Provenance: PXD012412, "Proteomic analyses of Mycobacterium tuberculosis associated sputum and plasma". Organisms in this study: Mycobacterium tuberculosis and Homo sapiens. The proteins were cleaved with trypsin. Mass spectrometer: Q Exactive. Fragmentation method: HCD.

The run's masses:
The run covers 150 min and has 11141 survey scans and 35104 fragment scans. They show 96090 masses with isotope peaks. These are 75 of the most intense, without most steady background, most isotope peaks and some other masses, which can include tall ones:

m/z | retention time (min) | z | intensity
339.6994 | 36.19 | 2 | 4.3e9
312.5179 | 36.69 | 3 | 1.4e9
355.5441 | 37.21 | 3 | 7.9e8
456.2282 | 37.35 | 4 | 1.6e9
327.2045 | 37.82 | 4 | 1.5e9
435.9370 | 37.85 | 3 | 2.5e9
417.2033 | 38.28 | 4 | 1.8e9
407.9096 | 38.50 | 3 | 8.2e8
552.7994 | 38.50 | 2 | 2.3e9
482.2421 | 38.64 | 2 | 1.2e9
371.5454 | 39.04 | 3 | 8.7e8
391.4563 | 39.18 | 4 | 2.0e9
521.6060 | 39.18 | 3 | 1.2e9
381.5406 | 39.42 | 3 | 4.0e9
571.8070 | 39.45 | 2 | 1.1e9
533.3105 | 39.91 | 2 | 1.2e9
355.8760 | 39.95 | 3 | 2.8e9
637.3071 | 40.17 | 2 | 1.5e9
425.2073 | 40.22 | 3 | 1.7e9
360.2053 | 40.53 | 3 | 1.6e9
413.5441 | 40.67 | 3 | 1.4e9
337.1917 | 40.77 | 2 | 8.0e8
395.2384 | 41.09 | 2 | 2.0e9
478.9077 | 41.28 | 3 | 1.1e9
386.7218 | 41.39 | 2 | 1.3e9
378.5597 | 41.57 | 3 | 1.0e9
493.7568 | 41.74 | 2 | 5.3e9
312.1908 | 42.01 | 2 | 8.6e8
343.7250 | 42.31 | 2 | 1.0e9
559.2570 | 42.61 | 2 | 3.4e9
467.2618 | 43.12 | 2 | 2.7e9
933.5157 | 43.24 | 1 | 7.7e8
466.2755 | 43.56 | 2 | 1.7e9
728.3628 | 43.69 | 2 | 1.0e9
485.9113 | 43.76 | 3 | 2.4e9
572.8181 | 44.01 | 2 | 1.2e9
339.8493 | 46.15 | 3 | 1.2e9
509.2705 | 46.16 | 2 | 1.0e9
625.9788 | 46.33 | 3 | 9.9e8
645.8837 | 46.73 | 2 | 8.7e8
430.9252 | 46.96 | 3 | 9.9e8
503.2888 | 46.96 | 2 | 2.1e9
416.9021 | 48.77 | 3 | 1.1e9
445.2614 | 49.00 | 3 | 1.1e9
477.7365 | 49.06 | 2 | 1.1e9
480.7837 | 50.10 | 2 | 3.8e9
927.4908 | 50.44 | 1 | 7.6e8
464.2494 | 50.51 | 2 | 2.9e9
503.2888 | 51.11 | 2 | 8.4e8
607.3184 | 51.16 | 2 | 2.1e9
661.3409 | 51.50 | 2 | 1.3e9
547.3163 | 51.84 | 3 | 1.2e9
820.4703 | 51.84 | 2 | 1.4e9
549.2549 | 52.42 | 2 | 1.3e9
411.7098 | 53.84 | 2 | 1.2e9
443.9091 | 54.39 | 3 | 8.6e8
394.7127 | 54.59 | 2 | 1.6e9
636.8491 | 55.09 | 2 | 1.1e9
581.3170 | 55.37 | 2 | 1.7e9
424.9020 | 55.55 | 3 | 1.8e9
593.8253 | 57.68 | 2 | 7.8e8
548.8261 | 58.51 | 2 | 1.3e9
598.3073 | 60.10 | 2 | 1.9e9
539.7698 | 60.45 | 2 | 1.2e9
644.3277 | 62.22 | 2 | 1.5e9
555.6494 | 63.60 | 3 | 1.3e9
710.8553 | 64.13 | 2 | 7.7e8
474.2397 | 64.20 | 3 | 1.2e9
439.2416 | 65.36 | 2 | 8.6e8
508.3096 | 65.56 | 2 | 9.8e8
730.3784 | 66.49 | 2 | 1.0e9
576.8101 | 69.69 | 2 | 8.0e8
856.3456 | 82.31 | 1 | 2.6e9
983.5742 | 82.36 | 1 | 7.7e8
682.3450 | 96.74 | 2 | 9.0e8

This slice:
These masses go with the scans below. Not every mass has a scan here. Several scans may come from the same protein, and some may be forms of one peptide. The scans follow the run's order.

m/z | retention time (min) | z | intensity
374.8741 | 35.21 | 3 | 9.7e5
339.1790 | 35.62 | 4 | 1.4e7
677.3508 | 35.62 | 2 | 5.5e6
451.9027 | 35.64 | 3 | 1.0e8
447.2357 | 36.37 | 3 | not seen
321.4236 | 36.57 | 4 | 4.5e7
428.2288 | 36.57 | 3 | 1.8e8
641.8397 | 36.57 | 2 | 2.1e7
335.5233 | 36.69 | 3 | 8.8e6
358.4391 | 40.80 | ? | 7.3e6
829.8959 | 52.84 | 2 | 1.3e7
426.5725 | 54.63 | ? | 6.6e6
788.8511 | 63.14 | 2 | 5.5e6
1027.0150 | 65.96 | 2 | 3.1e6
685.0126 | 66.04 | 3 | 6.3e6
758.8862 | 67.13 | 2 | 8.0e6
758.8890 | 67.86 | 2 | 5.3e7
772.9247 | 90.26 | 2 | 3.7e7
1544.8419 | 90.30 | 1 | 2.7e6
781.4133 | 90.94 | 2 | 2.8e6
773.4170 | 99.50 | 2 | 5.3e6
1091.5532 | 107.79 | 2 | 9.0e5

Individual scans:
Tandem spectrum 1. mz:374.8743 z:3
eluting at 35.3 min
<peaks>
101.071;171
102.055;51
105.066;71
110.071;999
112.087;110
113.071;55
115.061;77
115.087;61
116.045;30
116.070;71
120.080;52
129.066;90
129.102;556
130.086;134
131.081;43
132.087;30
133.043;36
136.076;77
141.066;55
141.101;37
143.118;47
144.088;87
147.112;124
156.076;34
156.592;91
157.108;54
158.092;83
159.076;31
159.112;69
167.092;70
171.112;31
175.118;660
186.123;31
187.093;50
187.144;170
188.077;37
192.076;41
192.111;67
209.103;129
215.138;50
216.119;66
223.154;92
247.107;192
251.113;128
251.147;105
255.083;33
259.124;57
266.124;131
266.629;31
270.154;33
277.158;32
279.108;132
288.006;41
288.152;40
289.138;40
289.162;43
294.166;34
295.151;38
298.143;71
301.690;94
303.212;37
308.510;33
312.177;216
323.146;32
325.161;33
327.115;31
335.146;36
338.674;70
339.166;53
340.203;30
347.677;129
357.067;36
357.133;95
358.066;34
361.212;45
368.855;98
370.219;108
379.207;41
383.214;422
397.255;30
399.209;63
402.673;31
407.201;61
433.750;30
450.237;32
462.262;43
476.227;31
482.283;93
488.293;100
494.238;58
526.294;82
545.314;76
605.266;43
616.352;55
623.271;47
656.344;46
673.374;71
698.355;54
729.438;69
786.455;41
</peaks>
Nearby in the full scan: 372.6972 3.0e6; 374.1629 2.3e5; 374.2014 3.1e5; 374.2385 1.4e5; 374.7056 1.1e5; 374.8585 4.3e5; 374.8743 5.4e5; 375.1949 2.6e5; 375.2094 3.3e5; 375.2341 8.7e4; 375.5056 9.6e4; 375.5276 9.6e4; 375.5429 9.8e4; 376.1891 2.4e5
Rank 1: AGAHLQGGAK[Carbamidomethyl]R
How sure: low, 55%
Other contenders: none of these (low, 45%)
From: Glyceraldehyde-3-phosphate dehydrogenase (GAPDH, P04406), if the peptide is right
Fragment ions: 101.071 (a2), 110.071 (imm. H), 112.087 (imm. R-NH3), 129.066 (b2), 157.108 (y1-H2O), 158.092 (y1-NH3), 175.118 (y1), 266.124 (internal GAH), 308.510 (y8^3), 379.207 (internal HLQ), 462.262 (y8^2), 488.293 (y4), 526.294 (y10^2), 545.314 (y5), 656.344 (y6-NH3), 673.374 (y6), 786.455 (y7)

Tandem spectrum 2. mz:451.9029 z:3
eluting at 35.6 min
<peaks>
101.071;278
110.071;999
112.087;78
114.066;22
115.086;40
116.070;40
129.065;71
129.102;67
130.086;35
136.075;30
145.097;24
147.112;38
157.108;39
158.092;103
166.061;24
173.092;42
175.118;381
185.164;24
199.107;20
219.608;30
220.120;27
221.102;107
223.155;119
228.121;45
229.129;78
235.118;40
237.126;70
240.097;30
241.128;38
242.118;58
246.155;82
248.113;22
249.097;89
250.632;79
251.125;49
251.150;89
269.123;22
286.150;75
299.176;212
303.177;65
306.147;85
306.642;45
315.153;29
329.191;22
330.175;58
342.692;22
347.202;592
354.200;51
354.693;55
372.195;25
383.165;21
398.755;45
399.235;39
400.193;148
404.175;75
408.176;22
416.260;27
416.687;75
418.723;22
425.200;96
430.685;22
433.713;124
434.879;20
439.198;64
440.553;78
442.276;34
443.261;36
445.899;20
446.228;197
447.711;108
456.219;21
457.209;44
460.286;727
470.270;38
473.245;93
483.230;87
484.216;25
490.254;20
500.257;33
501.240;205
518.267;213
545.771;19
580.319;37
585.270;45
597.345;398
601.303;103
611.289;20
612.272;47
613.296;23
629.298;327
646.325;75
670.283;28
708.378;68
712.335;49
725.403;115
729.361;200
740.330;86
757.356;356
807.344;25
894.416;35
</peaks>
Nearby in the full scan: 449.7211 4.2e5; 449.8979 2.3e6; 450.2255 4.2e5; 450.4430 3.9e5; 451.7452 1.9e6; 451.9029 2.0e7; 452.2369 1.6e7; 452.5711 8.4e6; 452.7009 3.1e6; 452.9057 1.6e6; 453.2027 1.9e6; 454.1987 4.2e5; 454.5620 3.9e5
Rank 1: RENTQQHITAR
How sure: high, 99%
From: Cathepsin G (CTSG, P08311)
Fragment ions: 101.071 (imm. Q), 110.071 (imm. H), 112.087 (imm. R-NH3), 145.097 (internal TA-CO), 157.108 (y1-H2O), 158.092 (y1-NH3), 173.092 (internal TA), 175.118 (y1), 223.155 (internal HI-CO), 229.129 (y2-NH3), 242.118 (b4-H2O^2), 246.155 (y2), 251.125 (b4^2), 251.150 (internal HI), 269.123 (b2-NH3), 286.150 (b2), 299.176 (y5^2), 306.147 (b5-H2O^2), 306.642 (b5-NH3^2), 315.153 (b5^2), 329.191 (y3-H2O), 330.175 (y3-NH3), 347.202 (y3), 354.200 (y6-H2O^2), 354.693 (y6-NH3^2), 372.195 (a3), 383.165 (b3-NH3), 400.193 (b3), 418.723 (y7-NH3^2), 439.198 (b7-NH3^2), 442.276 (y4-H2O), 443.261 (y4-NH3), 445.899 (precursor-H2O^3), 446.228 (precursor-NH3^3), 447.711 (b7^2), 460.286 (y4), 473.245 (a4), 483.230 (b4-H2O), 484.216 (b4-NH3), 501.240 (b4), 545.771 (b9-H2O^2), 580.319 (y5-NH3), 597.345 (y5), 601.303 (a5), 611.289 (b5-H2O), 612.272 (b5-NH3), 629.298 (b5), 708.378 (y6-NH3), 725.403 (y6), 729.361 (a6), 740.330 (b6-NH3), 757.356 (b6), 894.416 (b7)

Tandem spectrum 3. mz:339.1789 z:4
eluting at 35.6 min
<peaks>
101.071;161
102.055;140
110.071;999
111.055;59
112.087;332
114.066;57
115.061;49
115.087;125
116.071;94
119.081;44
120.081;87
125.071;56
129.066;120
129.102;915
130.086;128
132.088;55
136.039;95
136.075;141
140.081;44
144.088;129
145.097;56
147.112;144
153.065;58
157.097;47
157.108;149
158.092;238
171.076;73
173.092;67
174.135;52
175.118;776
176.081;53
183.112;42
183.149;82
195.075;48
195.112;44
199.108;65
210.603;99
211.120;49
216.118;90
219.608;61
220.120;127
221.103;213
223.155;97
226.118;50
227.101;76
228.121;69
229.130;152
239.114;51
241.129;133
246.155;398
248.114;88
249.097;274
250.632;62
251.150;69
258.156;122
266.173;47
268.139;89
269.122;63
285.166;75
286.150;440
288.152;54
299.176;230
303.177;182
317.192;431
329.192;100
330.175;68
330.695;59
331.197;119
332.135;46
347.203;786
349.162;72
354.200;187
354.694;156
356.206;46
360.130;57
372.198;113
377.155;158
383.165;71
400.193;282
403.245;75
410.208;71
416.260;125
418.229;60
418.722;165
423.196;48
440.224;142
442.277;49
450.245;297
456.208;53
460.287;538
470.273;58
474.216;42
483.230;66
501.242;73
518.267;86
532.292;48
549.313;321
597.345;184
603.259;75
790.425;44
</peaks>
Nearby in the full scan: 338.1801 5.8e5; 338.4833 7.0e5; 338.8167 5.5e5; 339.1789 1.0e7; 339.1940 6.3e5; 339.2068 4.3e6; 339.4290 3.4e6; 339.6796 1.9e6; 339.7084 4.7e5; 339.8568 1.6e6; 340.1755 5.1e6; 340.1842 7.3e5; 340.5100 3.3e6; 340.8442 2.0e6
Same neutral mass as scan 2, in a different charge state and at about the same time. Recurring here: that scan's b3, b4, y1, y2, y3, y4, y5 and y5^2.
Rank 1: RENTQQHITAR
How sure: high, 99%
From: Cathepsin G (CTSG, P08311)
Fragment ions: 101.071 (imm. Q), 102.055 (imm. E), 110.071 (imm. H), 112.087 (imm. R-NH3), 145.097 (internal TA-CO), 157.108 (y1-H2O), 158.092 (y1-NH3), 173.092 (internal TA), 175.118 (y1), 223.155 (internal HI-CO), 229.130 (y2-NH3), 246.155 (y2), 251.150 (internal HI), 258.156 (a2), 268.139 (b2-H2O), 269.122 (b2-NH3), 286.150 (b2), 299.176 (y5^2), 329.192 (y3-H2O), 330.175 (y3-NH3), 347.203 (y3), 354.200 (y6-H2O^2), 354.694 (y6-NH3^2), 372.198 (a3), 383.165 (b3-NH3), 400.193 (b3), 418.229 (y7-H2O^2), 418.722 (y7-NH3^2), 442.277 (y4-H2O), 460.287 (y4), 483.230 (b4-H2O), 501.242 (b4), 597.345 (y5)

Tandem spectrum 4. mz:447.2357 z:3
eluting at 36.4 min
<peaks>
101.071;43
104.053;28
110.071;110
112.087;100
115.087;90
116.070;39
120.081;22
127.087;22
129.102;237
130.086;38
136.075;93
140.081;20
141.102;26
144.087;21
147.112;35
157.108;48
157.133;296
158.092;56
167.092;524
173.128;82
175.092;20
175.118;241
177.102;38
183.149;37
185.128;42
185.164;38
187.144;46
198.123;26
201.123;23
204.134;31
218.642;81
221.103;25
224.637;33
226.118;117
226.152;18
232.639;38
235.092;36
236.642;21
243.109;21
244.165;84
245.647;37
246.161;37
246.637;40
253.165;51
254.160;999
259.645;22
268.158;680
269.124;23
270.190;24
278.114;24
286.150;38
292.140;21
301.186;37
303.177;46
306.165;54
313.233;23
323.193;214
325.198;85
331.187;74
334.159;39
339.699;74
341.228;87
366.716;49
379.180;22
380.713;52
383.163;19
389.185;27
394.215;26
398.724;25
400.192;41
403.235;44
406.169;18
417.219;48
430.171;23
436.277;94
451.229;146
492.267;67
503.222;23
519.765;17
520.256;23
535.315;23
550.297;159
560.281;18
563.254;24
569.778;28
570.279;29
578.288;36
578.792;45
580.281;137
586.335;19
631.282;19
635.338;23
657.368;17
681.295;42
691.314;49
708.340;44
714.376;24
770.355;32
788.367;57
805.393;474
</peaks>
Rank 1: AIRH[Carbamidomethyl]PQYNQR
How sure: fairly high, 90%
From: Cathepsin G (CTSG, P08311)
Fragment ions: 101.071 (imm. Q), 110.071 (imm. H), 112.087 (imm. R-NH3), 136.075 (imm. Y), 157.108 (y1-H2O), 157.133 (a2), 158.092 (y1-NH3), 175.118 (y1), 185.128 (b2), 259.645 (b4-NH3^2), 268.158 (b4^2), 286.150 (y2-NH3), 303.177 (y2), 313.233 (a3), 341.228 (b3), 380.713 (b6^2), 400.192 (y3-NH3), 406.169 (internal QYN), 417.219 (y3), 503.222 (internal PQYN), 563.254 (y4-NH3), 569.778 (y8-NH3^2), 570.279 (y8-NH3^2 isotope), 578.288 (y8^2), 578.792 (y8^2 isotope), 580.281 (y4), 631.282 (internal PQYNQ), 691.314 (y5-NH3), 708.340 (y5), 788.367 (y6-NH3), 805.393 (y6)

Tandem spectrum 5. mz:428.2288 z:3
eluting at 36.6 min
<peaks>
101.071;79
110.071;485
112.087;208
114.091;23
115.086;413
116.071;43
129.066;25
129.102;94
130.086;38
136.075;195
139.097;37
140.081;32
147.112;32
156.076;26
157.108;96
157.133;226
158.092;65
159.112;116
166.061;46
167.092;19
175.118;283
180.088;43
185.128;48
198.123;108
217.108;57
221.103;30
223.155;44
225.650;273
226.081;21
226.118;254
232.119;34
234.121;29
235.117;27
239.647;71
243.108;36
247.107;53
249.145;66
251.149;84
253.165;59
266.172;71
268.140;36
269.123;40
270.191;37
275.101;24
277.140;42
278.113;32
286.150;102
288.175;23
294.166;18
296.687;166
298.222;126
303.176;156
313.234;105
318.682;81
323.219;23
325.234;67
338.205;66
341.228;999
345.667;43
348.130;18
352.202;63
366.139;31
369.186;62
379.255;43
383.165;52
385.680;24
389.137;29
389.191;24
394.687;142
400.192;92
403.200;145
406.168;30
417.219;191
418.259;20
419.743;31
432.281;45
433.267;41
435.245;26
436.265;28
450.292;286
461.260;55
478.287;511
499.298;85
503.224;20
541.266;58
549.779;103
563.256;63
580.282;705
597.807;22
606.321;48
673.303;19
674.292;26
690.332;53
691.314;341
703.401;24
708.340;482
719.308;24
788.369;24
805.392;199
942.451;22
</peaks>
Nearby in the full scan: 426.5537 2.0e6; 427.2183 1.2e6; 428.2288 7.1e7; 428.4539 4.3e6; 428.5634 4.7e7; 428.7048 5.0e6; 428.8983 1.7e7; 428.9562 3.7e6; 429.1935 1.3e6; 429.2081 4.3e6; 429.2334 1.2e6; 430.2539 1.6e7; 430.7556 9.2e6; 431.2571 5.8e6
Compared with scan 4, the neutral mass is about 57.02 Da lighter. Shared peaks include scan 4's b2, b3, y1, y2, y3, y4, y5 and y6. Shifted by that mass, divided by the ion's charge: that scan's b4^2 to 239.647, b6^2 to 352.202, y8^2 to 549.779.
Rank 1: AIRHPQYNQR
How sure: high, 99%
From: Cathepsin G (CTSG, P08311)
Fragment ions: 101.071 (imm. Q), 110.071 (imm. H), 112.087 (imm. R-NH3), 136.075 (imm. Y), 157.108 (y1-H2O), 157.133 (a2), 158.092 (y1-NH3), 175.118 (y1), 185.128 (b2), 198.123 (internal PQ-CO), 226.118 (internal PQ), 235.117 (internal HP), 239.647 (b4^2), 243.108 (internal NQ), 266.172 (internal RH-CO), 270.191 (internal IR), 278.113 (internal YN), 286.150 (y2-NH3), 288.175 (b5^2), 294.166 (internal RH), 303.176 (y2), 313.234 (a3), 323.219 (b3-H2O), 341.228 (b3), 352.202 (b6^2), 394.687 (y6-NH3^2), 400.192 (y3-NH3), 403.200 (y6^2), 406.168 (internal QYN), 417.219 (y3), 450.292 (a4), 461.260 (b4-NH3), 478.287 (b4), 503.224 (internal PQYN), 541.266 (y8-NH3^2), 549.779 (y8^2), 563.256 (y4-NH3), 580.282 (y4), 597.807 (y9-NH3^2), 606.321 (y9^2), 691.314 (y5-NH3), 703.401 (b6), 708.340 (y5), 788.369 (y6-NH3), 805.392 (y6), 942.451 (y7)

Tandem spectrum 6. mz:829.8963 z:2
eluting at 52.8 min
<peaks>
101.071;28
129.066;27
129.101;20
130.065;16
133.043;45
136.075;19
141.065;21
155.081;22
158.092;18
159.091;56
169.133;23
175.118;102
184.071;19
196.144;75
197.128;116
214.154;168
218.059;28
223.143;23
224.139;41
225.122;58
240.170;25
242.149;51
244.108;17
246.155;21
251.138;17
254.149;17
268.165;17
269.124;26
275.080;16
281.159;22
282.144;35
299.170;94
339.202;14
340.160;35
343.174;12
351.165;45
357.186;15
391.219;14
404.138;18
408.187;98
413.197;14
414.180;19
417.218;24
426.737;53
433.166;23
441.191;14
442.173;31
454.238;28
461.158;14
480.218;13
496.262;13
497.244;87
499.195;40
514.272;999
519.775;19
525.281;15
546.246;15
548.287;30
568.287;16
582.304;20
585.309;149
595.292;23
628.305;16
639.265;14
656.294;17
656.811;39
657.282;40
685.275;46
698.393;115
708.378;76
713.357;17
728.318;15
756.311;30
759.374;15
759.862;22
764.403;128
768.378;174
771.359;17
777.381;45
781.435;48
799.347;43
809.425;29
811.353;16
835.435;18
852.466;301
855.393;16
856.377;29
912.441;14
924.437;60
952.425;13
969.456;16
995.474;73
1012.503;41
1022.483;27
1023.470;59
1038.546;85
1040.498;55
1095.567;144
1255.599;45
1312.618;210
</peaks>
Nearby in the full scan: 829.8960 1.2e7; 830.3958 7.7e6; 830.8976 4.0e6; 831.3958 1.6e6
Rank 1: QLGC[Carbamidomethyl]GWAM[Carbamidomethyl]LAPGNAR
How sure: medium, 75%
Other contenders: none of these (very low, 25%)
From: Scavenger receptor cysteine-rich domain-containing protein DMBT1 (DMBT1, Q9UGM3), if the peptide is right
Fragment ions: 101.071 (a1), 133.043 (imm. C(cam)), 155.081 (internal PG), 158.092 (y1-NH3), 159.091 (imm. W), 175.118 (y1), 214.154 (a2), 218.059 (internal GC[Carbamidomethyl]), 224.139 (b2-H2O), 225.122 (b2-NH3), 242.149 (b2), 244.108 (internal GW), 246.155 (y2), 269.124 (internal PGN), 275.080 (internal GC[Carbamidomethyl]G), 281.159 (b3-H2O), 282.144 (b3-NH3), 299.170 (b3), 339.202 (internal LAPG), 340.160 (internal APGN), 343.174 (y3-NH3), 404.138 (internal C[Carbamidomethyl]GW), 417.218 (y4), 441.191 (b4-H2O), 442.173 (b4-NH3), 461.158 (internal GC[Carbamidomethyl]GW), 497.244 (y5-NH3), 499.195 (b5-NH3), 514.272 (y5), 568.287 (y6-NH3), 585.309 (y6), 685.275 (b6-NH3), 698.393 (y7), 756.311 (b7-NH3)

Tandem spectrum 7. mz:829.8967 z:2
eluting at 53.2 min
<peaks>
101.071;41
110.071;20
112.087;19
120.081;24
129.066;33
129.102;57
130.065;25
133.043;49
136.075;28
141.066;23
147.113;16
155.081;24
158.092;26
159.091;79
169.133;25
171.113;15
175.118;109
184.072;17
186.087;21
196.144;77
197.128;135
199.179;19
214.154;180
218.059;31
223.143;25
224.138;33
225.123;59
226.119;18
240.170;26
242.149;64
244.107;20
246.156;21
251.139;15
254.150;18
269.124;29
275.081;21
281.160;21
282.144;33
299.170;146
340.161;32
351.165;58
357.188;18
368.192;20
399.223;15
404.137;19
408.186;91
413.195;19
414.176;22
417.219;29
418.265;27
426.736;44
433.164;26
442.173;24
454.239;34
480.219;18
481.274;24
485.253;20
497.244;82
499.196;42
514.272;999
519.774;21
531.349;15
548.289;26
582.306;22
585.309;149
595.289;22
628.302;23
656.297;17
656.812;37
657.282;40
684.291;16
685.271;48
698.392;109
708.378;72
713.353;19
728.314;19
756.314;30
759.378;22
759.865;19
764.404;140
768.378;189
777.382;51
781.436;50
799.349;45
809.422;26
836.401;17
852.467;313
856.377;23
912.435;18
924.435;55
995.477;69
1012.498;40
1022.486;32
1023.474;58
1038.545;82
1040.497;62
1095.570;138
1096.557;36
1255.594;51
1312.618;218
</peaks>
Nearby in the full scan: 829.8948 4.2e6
Rank 1: QLGC[Carbamidomethyl]GWAM[Carbamidomethyl]LAPGNAR
How sure: medium, 75%
Other contenders: none of these (very low, 25%)
From: Scavenger receptor cysteine-rich domain-containing protein DMBT1 (DMBT1, Q9UGM3), if the peptide is right
Fragment ions: 101.071 (a1), 112.087 (imm. R-NH3), 133.043 (imm. C(cam)), 155.081 (internal PG), 158.092 (y1-NH3), 159.091 (imm. W), 171.113 (internal LG), 175.118 (y1), 186.087 (internal NA), 214.154 (a2), 218.059 (internal GC[Carbamidomethyl]), 224.138 (b2-H2O), 225.123 (b2-NH3), 226.119 (internal APG), 242.149 (b2), 244.107 (internal GW), 246.156 (y2), 269.124 (internal PGN), 275.081 (internal GC[Carbamidomethyl]G), 281.160 (b3-H2O), 282.144 (b3-NH3), 299.170 (b3), 340.161 (internal APGN), 404.137 (internal C[Carbamidomethyl]GW), 417.219 (y4), 442.173 (b4-NH3), 497.244 (y5-NH3), 499.196 (b5-NH3), 514.272 (y5), 585.309 (y6), 684.291 (b6-H2O), 685.271 (b6-NH3), 698.392 (y7), 756.314 (b7-NH3)

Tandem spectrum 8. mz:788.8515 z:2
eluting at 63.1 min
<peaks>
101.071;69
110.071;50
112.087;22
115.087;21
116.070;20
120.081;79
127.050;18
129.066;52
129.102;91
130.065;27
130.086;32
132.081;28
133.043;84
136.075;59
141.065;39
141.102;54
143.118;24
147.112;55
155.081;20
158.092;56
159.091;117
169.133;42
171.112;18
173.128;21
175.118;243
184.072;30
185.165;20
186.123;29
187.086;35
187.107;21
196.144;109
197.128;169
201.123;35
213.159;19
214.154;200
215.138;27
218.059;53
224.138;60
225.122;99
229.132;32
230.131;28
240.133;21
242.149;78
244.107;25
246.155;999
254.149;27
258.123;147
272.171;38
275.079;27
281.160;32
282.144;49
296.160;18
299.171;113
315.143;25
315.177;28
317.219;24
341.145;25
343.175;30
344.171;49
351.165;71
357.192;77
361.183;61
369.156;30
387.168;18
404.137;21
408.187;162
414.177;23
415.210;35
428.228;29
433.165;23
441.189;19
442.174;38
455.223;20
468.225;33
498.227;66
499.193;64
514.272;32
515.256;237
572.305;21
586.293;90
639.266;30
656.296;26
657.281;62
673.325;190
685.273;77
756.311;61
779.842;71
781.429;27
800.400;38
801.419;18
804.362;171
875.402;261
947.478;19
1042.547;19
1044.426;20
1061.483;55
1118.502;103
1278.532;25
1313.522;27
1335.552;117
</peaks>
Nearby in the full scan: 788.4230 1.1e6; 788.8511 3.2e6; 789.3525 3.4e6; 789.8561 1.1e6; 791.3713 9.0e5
Rank 1: QLGC[Carbamidomethyl]GWAMSAPGN[Deamidated]AR
How sure: high, 99%
From: Scavenger receptor cysteine-rich domain-containing protein DMBT1 (DMBT1, Q9UGM3)
Fragment ions: 101.071 (a1), 112.087 (imm. R-NH3), 133.043 (imm. C(cam)), 143.118 (internal LG-CO), 155.081 (internal PG), 158.092 (y1-NH3), 159.091 (imm. W), 171.112 (internal LG), 175.118 (y1), 214.154 (a2), 218.059 (internal GC[Carbamidomethyl]), 224.138 (b2-H2O), 225.122 (b2-NH3), 229.132 (y2-NH3), 242.149 (b2), 244.107 (internal GW), 246.155 (y2), 258.123 (internal WA), 275.079 (internal GC[Carbamidomethyl]G), 281.160 (b3-H2O), 282.144 (b3-NH3), 299.171 (b3), 315.143 (internal GWA), 341.145 (internal APGN[Deamidated]), 361.183 (y3), 387.168 (internal MSAP), 404.137 (internal C[Carbamidomethyl]GW), 441.189 (b4-H2O), 442.174 (b4-NH3), 498.227 (y5-NH3), 499.193 (b5-NH3), 515.256 (y5), 586.293 (y6), 656.296 (y7-NH3), 673.325 (y7), 685.273 (b6-NH3), 756.311 (b7-NH3), 779.842 (precursor-H2O^2), 804.362 (y8), 875.402 (y9), 1061.483 (y10), 1118.502 (y11), 1278.532 (y12), 1335.552 (y13)

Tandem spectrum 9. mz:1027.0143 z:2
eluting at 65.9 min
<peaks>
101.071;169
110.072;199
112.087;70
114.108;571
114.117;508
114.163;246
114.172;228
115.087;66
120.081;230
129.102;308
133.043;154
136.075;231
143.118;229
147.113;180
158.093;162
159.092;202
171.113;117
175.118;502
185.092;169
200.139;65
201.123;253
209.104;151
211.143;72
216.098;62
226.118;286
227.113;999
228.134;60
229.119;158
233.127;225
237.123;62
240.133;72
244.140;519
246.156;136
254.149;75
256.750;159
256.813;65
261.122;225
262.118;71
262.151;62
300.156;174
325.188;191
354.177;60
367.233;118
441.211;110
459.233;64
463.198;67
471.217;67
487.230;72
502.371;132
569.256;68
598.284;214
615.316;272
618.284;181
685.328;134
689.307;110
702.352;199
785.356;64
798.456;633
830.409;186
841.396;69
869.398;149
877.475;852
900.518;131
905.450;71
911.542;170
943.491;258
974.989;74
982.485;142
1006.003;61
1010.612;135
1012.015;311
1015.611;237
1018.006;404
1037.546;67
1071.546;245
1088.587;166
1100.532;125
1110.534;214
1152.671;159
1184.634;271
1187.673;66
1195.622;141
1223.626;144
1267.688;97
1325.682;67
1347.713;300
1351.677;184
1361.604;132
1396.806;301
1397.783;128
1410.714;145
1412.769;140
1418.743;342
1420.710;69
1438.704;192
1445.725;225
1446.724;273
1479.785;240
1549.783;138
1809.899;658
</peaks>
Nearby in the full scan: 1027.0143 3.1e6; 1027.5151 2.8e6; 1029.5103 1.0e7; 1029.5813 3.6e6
Rank 1: SRPYMAYLQIQSPAGQSR
How sure: high, 99%
From: Cathepsin G (CTSG, P08311)
Fragment ions: 101.071 (imm. Q), 112.087 (imm. R-NH3), 136.075 (imm. Y), 158.093 (y1-NH3), 175.118 (y1), 226.118 (internal PAG), 227.113 (b2-NH3), 244.140 (b2), 262.151 (y2), 354.177 (internal PAGQ), 441.211 (internal PAGQS), 463.198 (internal PYMA), 487.230 (b4-NH3), 598.284 (y6-NH3), 615.316 (y6), 685.328 (y7-NH3), 689.307 (b6-NH3), 702.352 (y7), 830.409 (y8), 841.396 (a7), 869.398 (b7), 905.450 (y16^2), 943.491 (y9), 974.989 (y17-NH3^2), 982.485 (b8), 1018.006 (precursor-H2O^2), 1071.546 (y10), 1110.534 (b9), 1184.634 (y11), 1195.622 (a10), 1223.626 (b10), 1347.713 (y12), 1351.677 (b11), 1410.714 (a12), 1418.743 (y13), 1420.710 (b12-H2O), 1438.704 (b12), 1549.783 (y14), 1809.899 (y16)

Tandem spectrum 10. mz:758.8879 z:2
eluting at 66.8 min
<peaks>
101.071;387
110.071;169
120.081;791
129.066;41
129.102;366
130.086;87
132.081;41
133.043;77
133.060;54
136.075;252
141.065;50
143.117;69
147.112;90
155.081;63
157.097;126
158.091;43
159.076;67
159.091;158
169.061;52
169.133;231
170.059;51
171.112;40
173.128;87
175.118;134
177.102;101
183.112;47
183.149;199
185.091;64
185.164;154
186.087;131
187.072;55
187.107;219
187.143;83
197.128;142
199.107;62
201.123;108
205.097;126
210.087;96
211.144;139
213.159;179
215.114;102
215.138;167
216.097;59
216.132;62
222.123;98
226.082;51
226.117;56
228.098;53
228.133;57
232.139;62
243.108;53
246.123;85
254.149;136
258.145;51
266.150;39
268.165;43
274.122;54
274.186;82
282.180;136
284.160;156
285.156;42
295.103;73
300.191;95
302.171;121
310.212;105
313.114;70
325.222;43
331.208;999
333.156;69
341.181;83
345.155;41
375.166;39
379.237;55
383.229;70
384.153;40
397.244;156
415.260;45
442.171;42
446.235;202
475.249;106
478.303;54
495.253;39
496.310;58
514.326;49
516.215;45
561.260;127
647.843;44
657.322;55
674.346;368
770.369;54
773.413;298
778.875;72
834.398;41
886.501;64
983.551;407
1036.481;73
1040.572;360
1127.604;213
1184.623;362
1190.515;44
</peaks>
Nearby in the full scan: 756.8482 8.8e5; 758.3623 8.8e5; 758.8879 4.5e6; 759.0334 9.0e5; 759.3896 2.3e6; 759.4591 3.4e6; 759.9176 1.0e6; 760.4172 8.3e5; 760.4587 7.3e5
Rank 1: FGQGSGPIVLDD[Carbamidomethyl]VR
How sure: low, 55%
Other contenders: none of these (low, 45%)
From: Scavenger receptor cysteine-rich domain-containing protein DMBT1 (DMBT1, Q9UGM3), if the peptide is right
Fragment ions: 101.071 (imm. Q), 120.081 (imm. F), 158.091 (y1-NH3), 175.118 (y1), 177.102 (a2), 205.097 (b2), 243.108 (internal GQG), 268.165 (internal GPI), 274.186 (y2), 310.212 (internal PIV), 333.156 (b3), 446.235 (y3), 516.215 (b6-H2O), 561.260 (y4), 647.843 (y12-H2O^2), 657.322 (y5-NH3), 674.346 (y5), 773.413 (y6), 886.501 (y7), 983.551 (y8), 1040.572 (y9), 1127.604 (y10), 1184.623 (y11)

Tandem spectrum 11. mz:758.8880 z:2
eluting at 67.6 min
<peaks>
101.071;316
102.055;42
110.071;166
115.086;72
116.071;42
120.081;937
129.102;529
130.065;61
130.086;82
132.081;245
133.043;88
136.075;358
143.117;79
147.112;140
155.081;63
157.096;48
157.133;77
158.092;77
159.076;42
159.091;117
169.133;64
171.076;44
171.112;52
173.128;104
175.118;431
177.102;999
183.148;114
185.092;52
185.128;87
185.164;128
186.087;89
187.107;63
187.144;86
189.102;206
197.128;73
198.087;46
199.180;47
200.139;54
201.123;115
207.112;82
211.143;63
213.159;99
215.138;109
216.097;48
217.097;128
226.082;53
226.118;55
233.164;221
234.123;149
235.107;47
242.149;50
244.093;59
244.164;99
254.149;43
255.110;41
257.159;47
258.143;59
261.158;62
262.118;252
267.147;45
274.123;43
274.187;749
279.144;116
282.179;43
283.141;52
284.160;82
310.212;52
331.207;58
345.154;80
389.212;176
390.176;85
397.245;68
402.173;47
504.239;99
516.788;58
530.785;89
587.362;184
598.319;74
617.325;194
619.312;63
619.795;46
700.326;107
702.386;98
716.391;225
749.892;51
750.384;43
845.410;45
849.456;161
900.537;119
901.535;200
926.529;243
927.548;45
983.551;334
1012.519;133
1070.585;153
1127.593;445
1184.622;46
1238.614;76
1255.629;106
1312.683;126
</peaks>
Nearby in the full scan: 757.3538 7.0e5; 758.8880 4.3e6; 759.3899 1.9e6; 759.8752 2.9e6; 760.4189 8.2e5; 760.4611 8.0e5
Rank 1: unknown

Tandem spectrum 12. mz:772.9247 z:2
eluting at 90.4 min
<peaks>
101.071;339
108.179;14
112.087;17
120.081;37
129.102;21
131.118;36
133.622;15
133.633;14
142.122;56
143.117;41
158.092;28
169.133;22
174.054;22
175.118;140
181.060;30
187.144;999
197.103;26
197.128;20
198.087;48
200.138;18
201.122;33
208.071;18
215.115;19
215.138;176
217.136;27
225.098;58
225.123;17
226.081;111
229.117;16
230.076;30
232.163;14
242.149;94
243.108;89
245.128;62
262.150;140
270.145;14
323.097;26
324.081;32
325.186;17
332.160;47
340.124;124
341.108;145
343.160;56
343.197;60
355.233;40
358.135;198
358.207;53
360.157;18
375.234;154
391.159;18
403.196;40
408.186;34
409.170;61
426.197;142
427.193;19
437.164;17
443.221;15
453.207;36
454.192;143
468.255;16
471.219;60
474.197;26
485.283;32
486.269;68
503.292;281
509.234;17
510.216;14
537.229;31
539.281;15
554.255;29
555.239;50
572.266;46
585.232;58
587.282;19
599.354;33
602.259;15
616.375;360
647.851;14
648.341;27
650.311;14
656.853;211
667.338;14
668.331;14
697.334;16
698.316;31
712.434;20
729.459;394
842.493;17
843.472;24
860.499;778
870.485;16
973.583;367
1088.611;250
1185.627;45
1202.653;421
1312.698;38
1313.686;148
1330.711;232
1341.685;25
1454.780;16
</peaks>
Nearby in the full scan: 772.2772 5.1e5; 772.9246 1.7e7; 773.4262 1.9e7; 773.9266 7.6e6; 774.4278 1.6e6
Rank 1: TIQNDIMLLQLSR
How sure: high, 99%
From: Cathepsin G (CTSG, P08311)
Fragment ions: 101.071 (imm. Q), 112.087 (imm. R-NH3), 158.092 (y1-NH3), 175.118 (y1), 187.144 (a2), 197.128 (b2-H2O), 201.122 (internal LS), 215.115 (internal QN-CO), 215.138 (b2), 229.117 (internal DI), 230.076 (internal ND), 242.149 (internal IQ), 243.108 (internal QN), 262.150 (y2), 325.186 (b3-H2O), 343.160 (internal NDI), 343.197 (b3), 355.233 (internal LLQ), 358.135 (internal QND), 358.207 (y3-NH3), 360.157 (internal DIM), 375.234 (y3), 471.219 (internal IQND), 474.197 (internal NDIM), 485.283 (y4-H2O), 486.269 (y4-NH3), 503.292 (y4), 554.255 (b5-H2O), 555.239 (b5-NH3), 572.266 (b5), 599.354 (y5-NH3), 616.375 (y5), 656.853 (y11-H2O^2), 667.338 (b6-H2O), 712.434 (y6-NH3), 729.459 (y6), 842.493 (y7-H2O), 843.472 (y7-NH3), 860.499 (y7), 973.583 (y8), 1088.611 (y9), 1185.627 (y10-NH3), 1202.653 (y10), 1312.698 (y11-H2O), 1313.686 (y11-NH3), 1330.711 (y11)

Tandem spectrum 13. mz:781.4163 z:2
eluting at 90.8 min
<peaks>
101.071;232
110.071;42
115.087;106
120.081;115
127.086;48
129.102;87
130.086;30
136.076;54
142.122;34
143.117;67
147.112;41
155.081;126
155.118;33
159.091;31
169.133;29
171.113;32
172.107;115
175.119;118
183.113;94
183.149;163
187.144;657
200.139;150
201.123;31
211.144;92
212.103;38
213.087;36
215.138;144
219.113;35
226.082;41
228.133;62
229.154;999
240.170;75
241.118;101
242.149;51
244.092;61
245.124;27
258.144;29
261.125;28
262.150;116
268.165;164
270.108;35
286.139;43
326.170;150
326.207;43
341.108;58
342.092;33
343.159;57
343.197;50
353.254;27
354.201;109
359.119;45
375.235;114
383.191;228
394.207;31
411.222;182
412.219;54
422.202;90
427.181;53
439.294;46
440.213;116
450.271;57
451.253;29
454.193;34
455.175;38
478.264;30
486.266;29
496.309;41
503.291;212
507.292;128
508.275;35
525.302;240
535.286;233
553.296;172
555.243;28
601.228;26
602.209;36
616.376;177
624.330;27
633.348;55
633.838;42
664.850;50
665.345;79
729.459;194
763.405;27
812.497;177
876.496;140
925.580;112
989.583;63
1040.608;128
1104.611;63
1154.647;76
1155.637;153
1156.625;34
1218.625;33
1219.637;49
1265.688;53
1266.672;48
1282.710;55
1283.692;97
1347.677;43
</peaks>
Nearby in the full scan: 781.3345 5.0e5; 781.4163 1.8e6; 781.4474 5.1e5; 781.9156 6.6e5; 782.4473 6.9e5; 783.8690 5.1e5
Compared with scan 12, the neutral mass is about 16.98 Da heavier. The peaks in common include that scan's b2, b3, y1, y2, y3, y4, y5 and y6. Moved by the same mass: that scan's y10 to 1219.637, y11 to 1347.677.
Rank 1: TIQN[Deamidated]DIM[Oxidation]LLQLSR
How sure: high, 99%
From: Cathepsin G (CTSG, P08311)
Fragment ions: 101.071 (imm. Q), 175.119 (y1), 187.144 (a2), 215.138 (b2), 245.124 (y2-NH3), 262.150 (y2), 326.170 (b3-NH3), 343.197 (b3), 359.119 (internal QN[Deamidated]D), 375.235 (y3), 440.213 (b4-H2O), 486.266 (y4-NH3), 503.291 (y4), 555.243 (b5-H2O), 616.376 (y5), 665.345 (y11-H2O^2), 729.459 (y6), 812.497 (y7-CH4SO), 876.496 (y7), 925.580 (y8-CH4SO), 989.583 (y8), 1040.608 (y9-CH4SO), 1104.611 (y9), 1155.637 (y10-CH4SO), 1219.637 (y10), 1283.692 (y11-CH4SO), 1347.677 (y11)

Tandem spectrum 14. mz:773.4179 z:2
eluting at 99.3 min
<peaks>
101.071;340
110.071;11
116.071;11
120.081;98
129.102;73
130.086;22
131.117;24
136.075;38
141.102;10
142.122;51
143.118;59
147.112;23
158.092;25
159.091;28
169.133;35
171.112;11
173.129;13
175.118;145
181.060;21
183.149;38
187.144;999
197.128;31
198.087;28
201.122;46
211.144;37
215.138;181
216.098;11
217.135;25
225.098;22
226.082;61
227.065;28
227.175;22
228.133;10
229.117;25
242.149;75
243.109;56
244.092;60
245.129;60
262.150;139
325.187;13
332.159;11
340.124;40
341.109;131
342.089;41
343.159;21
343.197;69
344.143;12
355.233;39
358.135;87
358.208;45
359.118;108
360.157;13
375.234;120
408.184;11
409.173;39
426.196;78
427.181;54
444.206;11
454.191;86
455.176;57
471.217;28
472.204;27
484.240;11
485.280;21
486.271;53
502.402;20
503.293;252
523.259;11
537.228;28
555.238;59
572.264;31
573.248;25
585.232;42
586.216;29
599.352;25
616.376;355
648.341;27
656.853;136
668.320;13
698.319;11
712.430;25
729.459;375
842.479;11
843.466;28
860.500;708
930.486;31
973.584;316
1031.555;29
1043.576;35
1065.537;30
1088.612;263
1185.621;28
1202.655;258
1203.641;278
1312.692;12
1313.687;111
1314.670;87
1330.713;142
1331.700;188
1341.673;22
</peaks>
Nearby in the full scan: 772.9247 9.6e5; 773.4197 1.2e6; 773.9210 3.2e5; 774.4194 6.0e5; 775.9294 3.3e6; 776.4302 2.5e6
Compared with scan 12, this peptide measures about 0.99 Da heavier. Recurring here: that scan's y2, y3, y4, y5, y6, y7, y8 and y9. Shifted by that mass: scan 12's b5 to 573.248, y10 to 1203.641, y11 to 1331.700.
Rank 1: TIQN[Deamidated]DIMLLQLSR
How sure: high, 99%
From: Cathepsin G (CTSG, P08311)
Fragment ions: 101.071 (imm. Q), 158.092 (y1-NH3), 173.129 (internal LS-CO), 175.118 (y1), 187.144 (a2), 197.128 (b2-H2O), 201.122 (internal LS), 215.138 (b2), 216.098 (internal QN[Deamidated]-CO), 217.135 (internal IM-CO), 227.175 (internal LL), 229.117 (internal DI), 242.149 (internal IQ), 244.092 (internal QN[Deamidated]), 245.129 (internal IM), 262.150 (y2), 325.187 (b3-H2O), 343.197 (b3), 344.143 (internal N[Deamidated]DI), 355.233 (internal LLQ), 358.208 (y3-NH3), 359.118 (internal QN[Deamidated]D), 360.157 (internal DIM), 375.234 (y3), 472.204 (internal IQN[Deamidated]D), 485.280 (y4-H2O), 486.271 (y4-NH3), 503.293 (y4), 555.238 (b5-H2O), 573.248 (b5), 599.352 (y5-NH3), 616.376 (y5), 668.320 (b6-H2O), 712.430 (y6-NH3), 729.459 (y6), 843.466 (y7-NH3), 860.500 (y7), 973.584 (y8), 1088.612 (y9), 1185.621 (y10-H2O), 1203.641 (y10), 1313.687 (y11-H2O), 1314.670 (y11-NH3), 1331.700 (y11)

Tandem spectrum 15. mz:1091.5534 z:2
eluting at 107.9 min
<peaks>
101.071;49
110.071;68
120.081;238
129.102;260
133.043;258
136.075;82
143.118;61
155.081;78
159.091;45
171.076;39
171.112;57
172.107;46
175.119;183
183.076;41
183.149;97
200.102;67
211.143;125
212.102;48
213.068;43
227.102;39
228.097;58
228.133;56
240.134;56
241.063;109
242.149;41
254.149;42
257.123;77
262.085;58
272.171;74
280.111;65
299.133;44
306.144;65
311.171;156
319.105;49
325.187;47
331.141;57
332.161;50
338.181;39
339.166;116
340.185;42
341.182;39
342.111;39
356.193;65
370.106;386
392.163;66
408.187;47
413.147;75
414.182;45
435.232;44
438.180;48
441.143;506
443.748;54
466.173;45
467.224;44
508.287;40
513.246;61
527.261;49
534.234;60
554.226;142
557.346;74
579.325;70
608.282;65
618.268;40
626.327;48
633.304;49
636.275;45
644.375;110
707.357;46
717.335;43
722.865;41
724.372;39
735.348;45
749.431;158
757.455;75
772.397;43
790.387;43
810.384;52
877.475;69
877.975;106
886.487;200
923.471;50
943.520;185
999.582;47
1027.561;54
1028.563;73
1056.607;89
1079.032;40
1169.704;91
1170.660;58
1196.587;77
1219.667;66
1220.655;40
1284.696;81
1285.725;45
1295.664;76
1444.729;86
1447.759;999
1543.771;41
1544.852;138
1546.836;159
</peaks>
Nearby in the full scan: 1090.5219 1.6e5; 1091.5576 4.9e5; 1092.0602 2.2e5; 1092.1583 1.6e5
Rank 1: GLC[Carbamidomethyl]TGFVPMYIGEISPTALR
How sure: high, 99%
From: Solute carrier family 2, facilitated glucose transporter member 14 (SLC2A14, Q8TDB8) (or a close relative)
Fragment ions: 120.081 (imm. F), 133.043 (imm. C(cam)), 136.075 (imm. Y), 143.118 (a2), 171.112 (b2), 175.119 (y1), 306.144 (internal TGF), 319.105 (internal C[Carbamidomethyl]TG), 331.141 (b3), 392.163 (internal PMY), 414.182 (b4-H2O), 466.173 (internal C[Carbamidomethyl]TGF), 557.346 (y5), 608.282 (a6), 618.268 (b6-H2O), 636.275 (b6), 644.375 (y6), 707.357 (a7), 717.335 (b7-H2O), 724.372 (y13^2), 735.348 (b7), 757.455 (y7), 886.487 (y8), 943.520 (y9), 1056.607 (y10), 1219.667 (y11), 1447.759 (y13), 1546.836 (y14)

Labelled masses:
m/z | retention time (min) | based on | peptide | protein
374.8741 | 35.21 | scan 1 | AGAHLQGGAK[Carbamidomethyl]R (uncertain) | GAPDH, if the peptide is right
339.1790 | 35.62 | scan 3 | RENTQQHITAR | CTSG
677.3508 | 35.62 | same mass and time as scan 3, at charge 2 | RENTQQHITAR | CTSG
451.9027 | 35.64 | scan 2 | RENTQQHITAR | CTSG
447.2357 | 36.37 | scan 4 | AIRH[Carbamidomethyl]PQYNQR | CTSG
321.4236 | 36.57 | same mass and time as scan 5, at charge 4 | AIRHPQYNQR | CTSG
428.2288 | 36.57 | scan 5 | AIRHPQYNQR | CTSG
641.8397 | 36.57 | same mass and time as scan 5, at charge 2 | AIRHPQYNQR | CTSG
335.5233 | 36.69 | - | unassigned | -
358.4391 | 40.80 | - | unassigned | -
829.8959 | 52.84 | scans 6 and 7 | QLGC[Carbamidomethyl]GWAM[Carbamidomethyl]LAPGNAR (uncertain) | DMBT1, if the peptide is right
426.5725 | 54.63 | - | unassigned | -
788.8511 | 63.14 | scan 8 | QLGC[Carbamidomethyl]GWAMSAPGN[Deamidated]AR | DMBT1
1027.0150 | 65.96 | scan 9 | SRPYMAYLQIQSPAGQSR | CTSG
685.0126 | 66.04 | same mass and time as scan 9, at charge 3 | SRPYMAYLQIQSPAGQSR | CTSG
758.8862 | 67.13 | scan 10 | FGQGSGPIVLDD[Carbamidomethyl]VR (uncertain) | DMBT1, if the peptide is right
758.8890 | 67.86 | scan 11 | unassigned | -
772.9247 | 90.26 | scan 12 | TIQNDIMLLQLSR | CTSG
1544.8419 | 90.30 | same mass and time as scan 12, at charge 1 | TIQNDIMLLQLSR | CTSG
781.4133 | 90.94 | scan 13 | TIQN[Deamidated]DIM[Oxidation]LLQLSR | CTSG
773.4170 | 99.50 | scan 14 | TIQN[Deamidated]DIMLLQLSR | CTSG
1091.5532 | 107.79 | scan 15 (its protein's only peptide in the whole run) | GLC[Carbamidomethyl]TGFVPMYIGEISPTALR | SLC2A14 (or a close relative) (rests on one peptide)

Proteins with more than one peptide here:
- Scans 2, 3, 4, 5, 9, 12, 13 and 14: 4 peptides of Cathepsin G (CTSG, P08311). These scans cover residues 31-48, 82-92 and 94-116 of its 255 residues.